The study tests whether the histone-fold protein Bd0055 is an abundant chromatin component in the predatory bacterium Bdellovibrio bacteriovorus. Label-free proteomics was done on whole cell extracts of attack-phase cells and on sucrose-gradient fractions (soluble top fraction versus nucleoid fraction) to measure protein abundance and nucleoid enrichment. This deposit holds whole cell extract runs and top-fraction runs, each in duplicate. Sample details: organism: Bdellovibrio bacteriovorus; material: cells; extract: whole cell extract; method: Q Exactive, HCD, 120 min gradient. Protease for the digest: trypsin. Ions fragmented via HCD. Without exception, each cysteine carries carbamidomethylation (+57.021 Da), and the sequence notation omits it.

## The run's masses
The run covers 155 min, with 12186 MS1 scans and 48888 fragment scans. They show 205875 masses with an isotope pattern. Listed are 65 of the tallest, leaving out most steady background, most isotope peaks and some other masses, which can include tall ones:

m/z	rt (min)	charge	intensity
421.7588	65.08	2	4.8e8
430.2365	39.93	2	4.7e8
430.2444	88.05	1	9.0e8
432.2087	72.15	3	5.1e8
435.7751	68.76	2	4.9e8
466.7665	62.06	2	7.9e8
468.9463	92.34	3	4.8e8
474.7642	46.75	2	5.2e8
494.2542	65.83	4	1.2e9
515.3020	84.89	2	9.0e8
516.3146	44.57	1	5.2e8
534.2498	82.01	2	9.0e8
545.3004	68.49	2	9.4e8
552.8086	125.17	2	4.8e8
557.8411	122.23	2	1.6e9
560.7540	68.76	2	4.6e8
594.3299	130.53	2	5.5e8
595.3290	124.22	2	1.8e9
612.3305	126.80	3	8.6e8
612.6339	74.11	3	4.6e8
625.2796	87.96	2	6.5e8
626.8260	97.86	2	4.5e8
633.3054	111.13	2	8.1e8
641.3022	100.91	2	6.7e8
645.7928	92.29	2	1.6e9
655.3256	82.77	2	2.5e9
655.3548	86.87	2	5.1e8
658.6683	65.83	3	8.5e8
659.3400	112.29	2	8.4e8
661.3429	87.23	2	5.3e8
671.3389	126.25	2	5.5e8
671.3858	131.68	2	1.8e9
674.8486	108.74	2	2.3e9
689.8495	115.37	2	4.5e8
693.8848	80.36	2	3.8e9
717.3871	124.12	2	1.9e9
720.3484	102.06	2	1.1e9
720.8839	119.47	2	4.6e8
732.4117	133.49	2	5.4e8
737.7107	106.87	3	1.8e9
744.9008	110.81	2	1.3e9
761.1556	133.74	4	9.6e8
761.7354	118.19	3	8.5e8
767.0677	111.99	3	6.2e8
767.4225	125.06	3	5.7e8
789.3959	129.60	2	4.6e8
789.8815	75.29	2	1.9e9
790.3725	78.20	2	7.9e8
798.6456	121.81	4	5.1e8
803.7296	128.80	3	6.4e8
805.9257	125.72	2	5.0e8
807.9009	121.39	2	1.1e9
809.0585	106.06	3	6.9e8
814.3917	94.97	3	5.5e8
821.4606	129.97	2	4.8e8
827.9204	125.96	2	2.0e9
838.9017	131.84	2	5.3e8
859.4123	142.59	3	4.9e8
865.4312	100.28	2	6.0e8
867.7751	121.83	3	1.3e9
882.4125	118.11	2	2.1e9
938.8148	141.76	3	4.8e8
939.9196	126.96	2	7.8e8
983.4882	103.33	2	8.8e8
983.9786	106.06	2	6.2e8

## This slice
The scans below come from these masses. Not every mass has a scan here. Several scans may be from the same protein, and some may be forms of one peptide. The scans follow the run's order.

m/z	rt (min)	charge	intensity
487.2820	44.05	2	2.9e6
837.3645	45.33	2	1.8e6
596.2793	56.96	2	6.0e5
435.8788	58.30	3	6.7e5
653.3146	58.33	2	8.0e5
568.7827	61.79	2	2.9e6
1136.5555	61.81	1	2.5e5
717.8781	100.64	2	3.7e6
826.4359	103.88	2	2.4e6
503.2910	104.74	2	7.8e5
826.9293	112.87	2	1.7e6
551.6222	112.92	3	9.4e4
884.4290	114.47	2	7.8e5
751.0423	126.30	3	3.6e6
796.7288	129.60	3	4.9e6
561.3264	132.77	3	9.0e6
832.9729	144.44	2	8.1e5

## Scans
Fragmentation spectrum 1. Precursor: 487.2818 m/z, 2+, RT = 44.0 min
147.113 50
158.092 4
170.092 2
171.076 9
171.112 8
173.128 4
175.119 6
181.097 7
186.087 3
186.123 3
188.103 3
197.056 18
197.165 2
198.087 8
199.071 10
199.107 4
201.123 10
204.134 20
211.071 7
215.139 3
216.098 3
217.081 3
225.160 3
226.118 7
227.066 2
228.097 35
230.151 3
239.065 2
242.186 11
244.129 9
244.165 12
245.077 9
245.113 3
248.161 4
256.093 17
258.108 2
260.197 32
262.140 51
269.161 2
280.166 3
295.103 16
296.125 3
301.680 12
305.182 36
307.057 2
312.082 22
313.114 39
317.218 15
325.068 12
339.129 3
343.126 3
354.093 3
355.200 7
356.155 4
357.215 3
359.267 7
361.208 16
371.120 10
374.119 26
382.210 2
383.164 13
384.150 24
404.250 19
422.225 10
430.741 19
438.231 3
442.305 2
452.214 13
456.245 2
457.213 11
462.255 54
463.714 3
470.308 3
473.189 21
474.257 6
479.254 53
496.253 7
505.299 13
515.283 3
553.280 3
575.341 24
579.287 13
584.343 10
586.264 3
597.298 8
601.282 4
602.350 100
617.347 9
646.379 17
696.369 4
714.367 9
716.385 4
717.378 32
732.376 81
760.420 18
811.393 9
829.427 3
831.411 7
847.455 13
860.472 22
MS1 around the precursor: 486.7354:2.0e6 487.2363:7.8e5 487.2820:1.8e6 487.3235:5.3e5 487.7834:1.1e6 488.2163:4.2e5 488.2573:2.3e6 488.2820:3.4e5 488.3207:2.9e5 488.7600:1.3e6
Shortlist:
1. LKDEEVIK - medium
2. LKDEEVLK - very low
What each peak is (best match): 147.113 -> y1, 225.160 -> b2-NH3, 242.186 -> b2, 260.197 -> y2, 357.215 -> b3, 359.267 -> y3, 374.119 -> internal DEE, 422.225 -> y7-NH3++, 430.741 -> y7++, 473.189 -> internal DEEV, 617.347 -> y5, 714.367 -> b6, 732.376 -> y6, 860.472 -> y7
Probably co-isolated: AADLETEPK [z=2] - 244.165 -> y2, 258.108 -> b3, 474.257 -> y4, 601.282 -> b6, 716.385 -> y6, 831.411 -> y7

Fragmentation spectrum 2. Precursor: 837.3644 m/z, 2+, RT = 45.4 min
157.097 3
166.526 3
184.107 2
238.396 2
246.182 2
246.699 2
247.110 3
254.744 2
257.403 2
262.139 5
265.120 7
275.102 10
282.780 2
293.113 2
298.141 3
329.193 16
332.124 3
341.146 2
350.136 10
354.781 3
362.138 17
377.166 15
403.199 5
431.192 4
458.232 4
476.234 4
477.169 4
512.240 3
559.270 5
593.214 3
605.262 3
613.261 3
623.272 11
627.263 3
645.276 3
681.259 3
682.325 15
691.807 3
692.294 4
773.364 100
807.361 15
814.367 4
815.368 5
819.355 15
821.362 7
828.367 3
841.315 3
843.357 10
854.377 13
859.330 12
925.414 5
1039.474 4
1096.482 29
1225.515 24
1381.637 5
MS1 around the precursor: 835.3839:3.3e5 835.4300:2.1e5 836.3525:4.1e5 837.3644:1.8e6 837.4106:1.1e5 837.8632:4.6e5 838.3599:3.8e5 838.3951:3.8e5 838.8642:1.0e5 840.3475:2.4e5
Shortlist:
1. EYGVEGNAGDSHEGPR - high
What each peak is: 265.120 -> a2, 275.102 -> b2-H2O, 293.113 -> b2, 329.193 -> y3, 332.124 -> b3-H2O, 350.136 -> b3, 431.192 -> b4-H2O, 458.232 -> y4, 613.261 -> y12++, 682.325 -> y6, 828.367 -> p-H2O++, 854.377 -> y8, 925.414 -> y9, 1096.482 -> y11, 1225.515 -> y12

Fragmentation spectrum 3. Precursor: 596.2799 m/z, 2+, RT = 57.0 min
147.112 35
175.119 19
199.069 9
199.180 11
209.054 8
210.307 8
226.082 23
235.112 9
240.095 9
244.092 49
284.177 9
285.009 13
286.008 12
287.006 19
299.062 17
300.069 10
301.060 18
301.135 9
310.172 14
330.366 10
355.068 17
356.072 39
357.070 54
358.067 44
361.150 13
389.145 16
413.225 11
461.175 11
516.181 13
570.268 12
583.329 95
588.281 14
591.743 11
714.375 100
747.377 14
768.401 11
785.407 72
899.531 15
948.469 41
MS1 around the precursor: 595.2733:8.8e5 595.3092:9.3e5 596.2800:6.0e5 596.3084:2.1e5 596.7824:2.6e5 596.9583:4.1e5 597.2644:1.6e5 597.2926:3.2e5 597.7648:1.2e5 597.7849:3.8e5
Shortlist:
1. ENYAMGLTHR - high
What each peak is: 175.119 -> y1, 226.082 -> b2-H2O, 244.092 -> b2, 389.145 -> b3-H2O, 413.225 -> y3, 583.329 -> y5, 714.375 -> y6, 785.407 -> y7, 948.469 -> y8

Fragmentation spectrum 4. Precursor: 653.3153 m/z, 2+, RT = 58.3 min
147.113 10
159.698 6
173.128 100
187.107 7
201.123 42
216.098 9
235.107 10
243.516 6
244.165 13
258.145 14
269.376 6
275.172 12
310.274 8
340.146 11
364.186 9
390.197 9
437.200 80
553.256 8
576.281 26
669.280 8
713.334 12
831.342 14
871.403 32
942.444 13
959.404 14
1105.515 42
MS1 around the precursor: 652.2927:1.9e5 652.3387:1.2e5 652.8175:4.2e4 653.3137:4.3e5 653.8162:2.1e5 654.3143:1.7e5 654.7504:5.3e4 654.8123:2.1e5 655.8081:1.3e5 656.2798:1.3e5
Shortlist:
1. SIYAGTHWDQK - high
What each peak is: 147.113 -> y1, 173.128 -> a2, 201.123 -> b2, 235.107 -> internal YA, 258.145 -> y2-NH3, 275.172 -> y2, 364.186 -> b3, 390.197 -> y3, 553.256 -> y9++, 576.281 -> y4, 713.334 -> y5, 871.403 -> y7, 942.444 -> y8, 1105.515 -> y9

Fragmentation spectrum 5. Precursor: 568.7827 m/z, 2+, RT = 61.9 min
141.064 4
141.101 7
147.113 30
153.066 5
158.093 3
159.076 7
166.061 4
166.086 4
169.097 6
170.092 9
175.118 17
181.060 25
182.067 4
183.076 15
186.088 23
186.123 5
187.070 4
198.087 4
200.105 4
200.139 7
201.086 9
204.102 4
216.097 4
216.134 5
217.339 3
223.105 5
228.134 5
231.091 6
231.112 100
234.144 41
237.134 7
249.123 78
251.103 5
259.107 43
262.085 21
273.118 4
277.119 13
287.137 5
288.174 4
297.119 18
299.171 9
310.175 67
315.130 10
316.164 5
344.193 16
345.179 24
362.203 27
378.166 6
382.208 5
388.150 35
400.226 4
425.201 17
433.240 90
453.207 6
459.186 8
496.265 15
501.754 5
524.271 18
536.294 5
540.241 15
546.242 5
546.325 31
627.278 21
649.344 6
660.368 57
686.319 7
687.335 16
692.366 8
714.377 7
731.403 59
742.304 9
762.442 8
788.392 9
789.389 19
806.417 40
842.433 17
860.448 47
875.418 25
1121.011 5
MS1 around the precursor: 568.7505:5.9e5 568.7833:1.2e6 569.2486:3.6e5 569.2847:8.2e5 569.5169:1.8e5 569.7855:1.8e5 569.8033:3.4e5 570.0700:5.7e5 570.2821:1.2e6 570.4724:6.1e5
Shortlist:
1. EFEANIAQSK - fairly high
What each peak is: 147.113 -> y1, 158.093 -> internal AN-CO, 183.076 -> internal EA-H2O, 186.088 -> internal AN, 198.087 -> internal QS-H2O, 200.105 -> internal AQ, 200.139 -> internal NI-CO, 201.086 -> internal EA, 216.097 -> internal QS, 216.134 -> y2-H2O, 228.134 -> internal NI, 234.144 -> y2, 249.123 -> a2, 259.107 -> b2-H2O, 277.119 -> b2, 287.137 -> internal AQS, 297.119 -> internal EAN-H2O, 299.171 -> internal ANI, 315.130 -> internal EAN, 344.193 -> y3-H2O, 345.179 -> y3-NH3, 362.203 -> y3, 378.166 -> a3, 388.150 -> b3-H2O, 433.240 -> y4, 459.186 -> b4-H2O, 546.325 -> y5, 660.368 -> y6, 686.319 -> b6-H2O, 714.377 -> y7-NH3, 731.403 -> y7, 842.433 -> y8-H2O, 860.448 -> y8
Probably co-isolated: NM(+15.99)STYVDYK [z=2] - 262.085 -> b2, 310.175 -> y2, 425.201 -> y3, 524.271 -> y4, 687.335 -> y5, 875.418 -> y7

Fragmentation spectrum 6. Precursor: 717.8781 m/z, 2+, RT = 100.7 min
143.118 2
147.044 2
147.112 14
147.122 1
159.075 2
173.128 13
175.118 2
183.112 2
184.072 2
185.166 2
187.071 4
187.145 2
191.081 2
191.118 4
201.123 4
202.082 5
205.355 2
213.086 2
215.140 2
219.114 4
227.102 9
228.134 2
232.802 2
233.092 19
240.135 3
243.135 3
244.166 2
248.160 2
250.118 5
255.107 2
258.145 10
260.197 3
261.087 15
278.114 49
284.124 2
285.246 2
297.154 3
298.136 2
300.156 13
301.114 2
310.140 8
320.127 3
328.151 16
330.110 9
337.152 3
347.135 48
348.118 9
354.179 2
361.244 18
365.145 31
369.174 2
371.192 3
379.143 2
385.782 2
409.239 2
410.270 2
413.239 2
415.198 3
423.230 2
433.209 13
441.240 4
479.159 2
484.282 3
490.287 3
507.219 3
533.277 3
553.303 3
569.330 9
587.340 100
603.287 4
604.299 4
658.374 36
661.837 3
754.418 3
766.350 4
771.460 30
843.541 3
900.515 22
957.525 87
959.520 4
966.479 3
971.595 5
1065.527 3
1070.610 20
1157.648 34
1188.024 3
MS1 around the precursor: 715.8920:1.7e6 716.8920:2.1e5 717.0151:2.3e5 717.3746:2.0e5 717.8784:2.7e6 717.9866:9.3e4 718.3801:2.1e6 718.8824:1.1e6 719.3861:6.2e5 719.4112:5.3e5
Shortlist:
1. YNSLGELAPETLK - high
What each peak is: 147.112 -> y1, 159.075 -> internal GE-CO, 173.128 -> internal SL-CO, 183.112 -> internal SL-H2O, 184.072 -> internal NS-H2O, 187.071 -> internal GE, 187.145 -> internal TL-CO, 201.123 -> internal SL, 202.082 -> internal NS, 215.140 -> internal TL, 227.102 -> internal PE, 240.135 -> internal SLG-H2O, 243.135 -> internal EL, 250.118 -> a2, 258.145 -> internal SLG, 260.197 -> y2, 261.087 -> b2-NH3, 278.114 -> b2, 300.156 -> internal LGE, 310.140 -> internal PET-H2O, 328.151 -> internal PET, 337.152 -> a3, 347.135 -> b3-H2O, 348.118 -> b3-NH3, 361.244 -> y3, 365.145 -> b3, 371.192 -> internal GELA, 413.239 -> internal LGEL, 490.287 -> y4, 569.330 -> y5-H2O, 587.340 -> y5, 658.374 -> y6, 771.460 -> y7, 900.515 -> y8, 957.525 -> y9, 1070.610 -> y10, 1157.648 -> y11

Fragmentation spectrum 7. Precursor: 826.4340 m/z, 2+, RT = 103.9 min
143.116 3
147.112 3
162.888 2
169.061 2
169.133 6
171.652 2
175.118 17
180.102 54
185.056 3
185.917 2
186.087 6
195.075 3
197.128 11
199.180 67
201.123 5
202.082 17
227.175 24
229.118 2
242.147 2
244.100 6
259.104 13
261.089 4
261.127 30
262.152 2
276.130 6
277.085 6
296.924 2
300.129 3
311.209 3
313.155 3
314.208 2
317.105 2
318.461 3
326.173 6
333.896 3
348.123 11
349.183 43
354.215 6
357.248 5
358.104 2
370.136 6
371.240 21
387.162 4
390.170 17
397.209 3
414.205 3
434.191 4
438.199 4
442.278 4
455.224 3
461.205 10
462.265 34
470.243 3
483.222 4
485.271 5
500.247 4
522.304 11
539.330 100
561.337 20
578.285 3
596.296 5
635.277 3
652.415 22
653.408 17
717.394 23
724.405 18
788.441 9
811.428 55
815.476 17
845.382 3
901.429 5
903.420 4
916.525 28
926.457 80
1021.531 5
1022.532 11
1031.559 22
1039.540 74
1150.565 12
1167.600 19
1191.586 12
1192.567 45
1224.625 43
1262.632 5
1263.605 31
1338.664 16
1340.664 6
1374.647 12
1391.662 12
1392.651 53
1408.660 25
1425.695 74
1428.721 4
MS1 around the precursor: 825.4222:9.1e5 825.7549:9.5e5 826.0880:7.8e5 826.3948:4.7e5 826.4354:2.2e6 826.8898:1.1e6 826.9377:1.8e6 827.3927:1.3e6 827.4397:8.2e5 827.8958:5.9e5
Shortlist:
1. LISNGQLDSYVISSR - high
What each peak is: 175.118 -> y1, 186.087 -> internal GQ, 199.180 -> a2, 201.123 -> internal IS, 202.082 -> internal SN, 227.175 -> b2, 229.118 -> internal LD, 242.147 -> internal QL, 259.104 -> internal SNG, 262.152 -> y2, 300.129 -> internal NGQ, 314.208 -> b3, 349.183 -> y3, 387.162 -> internal SNGQ, 397.209 -> y7-H2O++, 455.224 -> y8-NH3++, 462.265 -> y4, 485.271 -> b5, 561.337 -> y5, 596.296 -> b6-NH3, 724.405 -> y6, 811.428 -> y7, 926.457 -> y8, 1021.531 -> y9-H2O, 1039.540 -> y9, 1150.565 -> y10-NH3, 1167.600 -> y10, 1224.625 -> y11, 1338.664 -> y12, 1408.660 -> y13-NH3, 1425.695 -> y13

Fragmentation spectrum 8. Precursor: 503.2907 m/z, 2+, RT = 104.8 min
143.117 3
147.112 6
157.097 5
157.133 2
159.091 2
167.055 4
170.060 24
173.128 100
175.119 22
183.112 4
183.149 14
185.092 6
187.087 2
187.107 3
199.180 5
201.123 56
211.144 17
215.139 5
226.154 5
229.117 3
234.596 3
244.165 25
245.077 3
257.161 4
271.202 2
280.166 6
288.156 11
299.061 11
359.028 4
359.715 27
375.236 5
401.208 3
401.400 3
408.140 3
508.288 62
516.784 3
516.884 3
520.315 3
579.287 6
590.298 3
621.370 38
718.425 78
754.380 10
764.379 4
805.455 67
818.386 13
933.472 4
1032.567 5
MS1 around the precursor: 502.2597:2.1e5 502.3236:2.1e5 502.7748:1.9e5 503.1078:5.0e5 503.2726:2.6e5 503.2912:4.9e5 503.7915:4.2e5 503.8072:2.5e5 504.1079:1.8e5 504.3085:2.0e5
Shortlist:
1. SLSPLFSVR - high
What each peak is: 157.097 -> internal SP-CO, 173.128 -> a2, 175.119 -> y1, 183.112 -> b2-H2O, 183.149 -> internal PL-CO, 185.092 -> internal SP, 187.107 -> internal SV, 201.123 -> b2, 211.144 -> internal PL, 257.161 -> y2-NH3, 288.156 -> b3, 359.715 -> y6++, 508.288 -> y4, 621.370 -> y5, 718.425 -> y6, 805.455 -> y7

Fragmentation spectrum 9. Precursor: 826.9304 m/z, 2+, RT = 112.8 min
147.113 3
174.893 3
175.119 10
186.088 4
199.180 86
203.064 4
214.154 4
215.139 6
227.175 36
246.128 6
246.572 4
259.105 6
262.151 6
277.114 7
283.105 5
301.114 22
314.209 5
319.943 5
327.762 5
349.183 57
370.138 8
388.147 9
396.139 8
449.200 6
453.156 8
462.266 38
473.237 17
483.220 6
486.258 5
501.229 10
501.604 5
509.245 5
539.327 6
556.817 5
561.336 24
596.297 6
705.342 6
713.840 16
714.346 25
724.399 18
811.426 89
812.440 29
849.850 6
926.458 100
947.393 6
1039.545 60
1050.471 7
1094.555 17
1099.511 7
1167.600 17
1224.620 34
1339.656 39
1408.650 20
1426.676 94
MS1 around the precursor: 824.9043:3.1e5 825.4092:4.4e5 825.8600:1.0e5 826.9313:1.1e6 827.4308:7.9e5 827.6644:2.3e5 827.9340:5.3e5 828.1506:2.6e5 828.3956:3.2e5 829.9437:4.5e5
Against scan 7, the neutral mass is about 0.99 Da heavier. The peaks in common include that scan's y4, y5, y6, y7, y8, y9, y10 and y11. Shifted by that mass: scan 7's b5 to 486.258, y12 to 1339.656, y13 to 1426.676.
Shortlist:
1. LISN(+0.98)GQLDSYVISSR - high
What each peak is: 175.119 -> y1, 186.088 -> internal GQ, 199.180 -> a2, 203.064 -> internal SN(+0.98), 227.175 -> b2, 262.151 -> y2, 301.114 -> internal N(+0.98)GQ, 314.209 -> b3, 349.183 -> y3, 388.147 -> internal SN(+0.98)GQ, 462.266 -> y4, 486.258 -> b5, 561.336 -> y5, 596.297 -> b6-H2O, 713.840 -> y13++, 714.346 -> y13++ isotope, 724.399 -> y6, 811.426 -> y7, 926.458 -> y8, 1039.545 -> y9, 1167.600 -> y10, 1224.620 -> y11, 1339.656 -> y12, 1426.676 -> y13

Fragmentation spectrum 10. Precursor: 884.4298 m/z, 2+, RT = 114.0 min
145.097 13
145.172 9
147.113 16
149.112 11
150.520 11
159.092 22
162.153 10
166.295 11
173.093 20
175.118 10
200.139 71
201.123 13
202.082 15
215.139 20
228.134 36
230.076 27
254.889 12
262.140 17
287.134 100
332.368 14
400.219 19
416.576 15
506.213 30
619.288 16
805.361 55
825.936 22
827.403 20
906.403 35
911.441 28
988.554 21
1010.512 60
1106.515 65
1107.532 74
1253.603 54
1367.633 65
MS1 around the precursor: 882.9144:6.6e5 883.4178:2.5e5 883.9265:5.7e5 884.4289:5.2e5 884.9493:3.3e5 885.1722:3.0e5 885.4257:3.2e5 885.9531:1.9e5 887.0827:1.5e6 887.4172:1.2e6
Shortlist:
1. TANINFSITGEIDEDK isolated at M+1 - high
What each peak is: 145.097 -> a2, 147.113 -> y1, 173.093 -> b2, 200.139 -> internal NI-CO, 201.123 -> internal SI, 215.139 -> internal IT, 228.134 -> internal NI, 262.140 -> y2, 287.134 -> b3, 400.219 -> b4, 506.213 -> y4, 619.288 -> y5, 805.361 -> y7, 906.403 -> y8, 1106.515 -> y10, 1253.603 -> y11, 1367.633 -> y12

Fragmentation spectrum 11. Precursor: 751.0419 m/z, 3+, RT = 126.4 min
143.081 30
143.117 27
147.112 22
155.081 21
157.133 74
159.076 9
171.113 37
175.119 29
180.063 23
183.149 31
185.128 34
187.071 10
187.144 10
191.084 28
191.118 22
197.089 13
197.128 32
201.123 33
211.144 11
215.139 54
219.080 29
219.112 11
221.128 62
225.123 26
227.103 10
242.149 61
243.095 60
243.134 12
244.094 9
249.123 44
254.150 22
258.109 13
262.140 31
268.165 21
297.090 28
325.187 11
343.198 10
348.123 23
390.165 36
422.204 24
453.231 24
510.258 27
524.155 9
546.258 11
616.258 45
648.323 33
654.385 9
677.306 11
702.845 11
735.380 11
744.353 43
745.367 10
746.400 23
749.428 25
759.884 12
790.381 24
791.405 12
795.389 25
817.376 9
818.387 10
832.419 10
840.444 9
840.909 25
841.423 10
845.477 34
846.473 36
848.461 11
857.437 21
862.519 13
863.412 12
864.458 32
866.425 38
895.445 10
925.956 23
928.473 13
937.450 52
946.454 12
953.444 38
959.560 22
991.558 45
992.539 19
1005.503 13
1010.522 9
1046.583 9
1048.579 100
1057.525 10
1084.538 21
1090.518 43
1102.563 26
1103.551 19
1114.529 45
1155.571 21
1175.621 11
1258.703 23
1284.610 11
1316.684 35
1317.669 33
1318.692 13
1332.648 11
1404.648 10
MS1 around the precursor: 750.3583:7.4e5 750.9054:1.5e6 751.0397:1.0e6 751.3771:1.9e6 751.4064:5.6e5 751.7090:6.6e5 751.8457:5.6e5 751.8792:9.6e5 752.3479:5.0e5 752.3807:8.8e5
Shortlist:
1. ELGTGLYLSNLHYLNWSDR - fairly high
What each peak is: 175.119 -> y1, 215.139 -> a2, 225.123 -> b2-H2O, 243.134 -> b2, 677.306 -> y5, 702.845 -> y11++, 745.367 -> p-NH3+++, 790.381 -> y6, 840.909 -> y13++, 925.956 -> y15++, 953.444 -> y7, 1090.518 -> y8, 1404.648 -> y11

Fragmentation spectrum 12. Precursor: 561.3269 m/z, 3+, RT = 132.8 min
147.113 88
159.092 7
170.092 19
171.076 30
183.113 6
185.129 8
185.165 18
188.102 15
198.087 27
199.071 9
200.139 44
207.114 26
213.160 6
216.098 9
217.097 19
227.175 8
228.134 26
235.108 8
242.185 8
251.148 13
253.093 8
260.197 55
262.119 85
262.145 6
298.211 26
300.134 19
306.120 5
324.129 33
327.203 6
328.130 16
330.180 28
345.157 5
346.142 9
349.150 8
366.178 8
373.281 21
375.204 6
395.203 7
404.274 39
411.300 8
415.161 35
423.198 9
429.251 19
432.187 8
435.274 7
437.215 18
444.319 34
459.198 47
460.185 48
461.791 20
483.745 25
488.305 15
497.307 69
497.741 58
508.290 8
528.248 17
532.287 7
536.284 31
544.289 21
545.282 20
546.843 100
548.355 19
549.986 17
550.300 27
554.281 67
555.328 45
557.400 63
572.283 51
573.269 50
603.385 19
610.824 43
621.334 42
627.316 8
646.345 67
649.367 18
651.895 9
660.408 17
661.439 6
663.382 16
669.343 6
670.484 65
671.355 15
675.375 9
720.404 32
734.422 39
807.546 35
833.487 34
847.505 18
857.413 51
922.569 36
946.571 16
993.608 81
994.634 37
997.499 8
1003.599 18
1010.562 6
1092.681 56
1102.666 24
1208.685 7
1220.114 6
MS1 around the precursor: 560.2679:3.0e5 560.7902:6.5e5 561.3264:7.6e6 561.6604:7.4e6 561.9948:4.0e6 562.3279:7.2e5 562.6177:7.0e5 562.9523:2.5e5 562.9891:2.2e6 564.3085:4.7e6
Shortlist:
1. QSFNIVADHLLALLK - high
What each peak is: 147.113 -> y1, 185.129 -> internal LA, 185.165 -> internal IV-CO, 188.102 -> a2, 198.087 -> b2-H2O, 199.071 -> b2-NH3, 200.139 -> internal NI-CO, 207.114 -> internal SF-CO, 213.160 -> internal IV, 216.098 -> b2, 217.097 -> internal SF-H2O, 227.175 -> internal LL, 228.134 -> internal NI, 235.108 -> internal SF, 242.185 -> y2-H2O, 251.148 -> internal HL, 253.093 -> internal DH, 260.197 -> y2, 262.119 -> internal FN, 298.211 -> internal LLA, 324.129 -> internal ADH, 327.203 -> internal NIV, 345.157 -> b3-H2O, 346.142 -> b3-NH3, 349.150 -> internal SFN, 366.178 -> internal DHL, 373.281 -> y3, 375.204 -> internal FNI, 404.274 -> y7++, 411.300 -> internal LLAL, 423.198 -> internal VADH, 435.274 -> internal HLLA, 437.215 -> internal ADHL, 444.319 -> y4, 459.198 -> b4-H2O, 460.185 -> b4-NH3, 461.791 -> y8++, 488.305 -> y9-H2O++, 497.307 -> y9++, 497.741 -> b9-H2O++, 546.843 -> y10++, 554.281 -> b10-H2O++, 555.328 -> p-H2O+++, 557.400 -> y5, 572.283 -> b5-H2O, 573.269 -> b5-NH3, 603.385 -> y11++, 610.824 -> b11-H2O++, 646.345 -> b12-H2O++, 651.895 -> y12-NH3++, 660.408 -> y12++, 670.484 -> y6, 671.355 -> b6-H2O, 807.546 -> y7, 857.413 -> b8-H2O, 922.569 -> y8, 993.608 -> y9, 1092.681 -> y10

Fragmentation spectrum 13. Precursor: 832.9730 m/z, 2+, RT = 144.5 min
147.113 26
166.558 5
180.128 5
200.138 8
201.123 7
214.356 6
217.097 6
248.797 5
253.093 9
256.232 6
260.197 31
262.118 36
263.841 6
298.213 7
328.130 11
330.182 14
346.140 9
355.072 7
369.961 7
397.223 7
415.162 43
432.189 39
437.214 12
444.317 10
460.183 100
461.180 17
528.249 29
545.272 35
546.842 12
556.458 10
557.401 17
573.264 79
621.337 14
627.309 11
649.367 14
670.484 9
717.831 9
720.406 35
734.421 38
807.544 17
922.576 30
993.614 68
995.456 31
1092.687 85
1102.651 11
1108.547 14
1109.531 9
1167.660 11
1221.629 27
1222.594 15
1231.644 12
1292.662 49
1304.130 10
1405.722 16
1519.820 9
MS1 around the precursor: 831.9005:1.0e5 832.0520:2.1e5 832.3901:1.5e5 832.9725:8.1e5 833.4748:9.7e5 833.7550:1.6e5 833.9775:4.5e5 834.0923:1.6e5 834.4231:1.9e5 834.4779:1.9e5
Against scan 12, this peptide measures about 17.03 Da lighter. Recurring here: that scan's y4, y5, y6, y7, y8, y9, y10 and y10++.
Shortlist:
1. (-17.03)-QSFNIVADHLLALLK - high
What each peak is: 147.113 -> y1, 253.093 -> internal DH, 260.197 -> y2, 262.118 -> internal FN, 298.213 -> internal LLA, 328.130 -> b3-H2O, 346.140 -> b3, 432.189 -> a4, 437.214 -> internal ADHL, 444.317 -> y4, 460.183 -> b4, 545.272 -> a5, 546.842 -> y10++, 557.401 -> y5, 573.264 -> b5, 670.484 -> y6, 807.544 -> y7, 922.576 -> y8, 993.614 -> y9, 995.456 -> b9, 1092.687 -> y10, 1108.547 -> b10, 1221.629 -> b11, 1292.662 -> b12

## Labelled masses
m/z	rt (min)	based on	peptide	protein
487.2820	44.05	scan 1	LKDEEVIK (I or L uncertain)	Predicted Zn-dependent protease (Q6MPY9)
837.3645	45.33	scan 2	EYGVEGNAGDSHEGPR	Predicted Zn-dependent protease (Q6MPY9)
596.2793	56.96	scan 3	ENYAMGLTHR	Predicted Zn-dependent protease (Q6MPY9)
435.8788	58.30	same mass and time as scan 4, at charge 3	SIYAGTHWDQK	Predicted Zn-dependent protease (Q6MPY9)
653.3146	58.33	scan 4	SIYAGTHWDQK	Predicted Zn-dependent protease (Q6MPY9)
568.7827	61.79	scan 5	EFEANIAQSK	Predicted Zn-dependent protease (Q6MPY9)
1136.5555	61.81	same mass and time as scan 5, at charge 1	EFEANIAQSK	Predicted Zn-dependent protease (Q6MPY9)
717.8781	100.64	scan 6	YNSLGELAPETLK	Predicted Zn-dependent protease (Q6MPY9)
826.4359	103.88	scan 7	LISNGQLDSYVISSR	Predicted Zn-dependent protease (Q6MPY9)
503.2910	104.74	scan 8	SLSPLFSVR	Predicted Zn-dependent protease (Q6MPY9)
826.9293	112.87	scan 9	LISN(+0.98)GQLDSYVISSR	Predicted Zn-dependent protease (Q6MPY9)
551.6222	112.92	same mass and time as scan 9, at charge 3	LISN(+0.98)GQLDSYVISSR	Predicted Zn-dependent protease (Q6MPY9)
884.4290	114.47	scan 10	TANINFSITGEIDEDK isolated at M+1	Predicted Zn-dependent protease (Q6MPY9)
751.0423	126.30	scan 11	ELGTGLYLSNLHYLNWSDR	Predicted Zn-dependent protease (Q6MPY9)
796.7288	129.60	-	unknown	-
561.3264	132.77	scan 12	QSFNIVADHLLALLK	Predicted Zn-dependent protease (Q6MPY9)
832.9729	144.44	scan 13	(-17.03)-QSFNIVADHLLALLK	Predicted Zn-dependent protease (Q6MPY9)

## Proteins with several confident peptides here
- Scans 1, 2, 3, 4, 5, 6, 7, 8, 9, 10, 11, 12 and 13: 11 peptides of Predicted Zn-dependent protease (Bd0699, Q6MPY9). These scans cover residues 27-41, 86-101, 142-149, 203-223, 283-329, 333-348 and 365-383 of its 463 residues.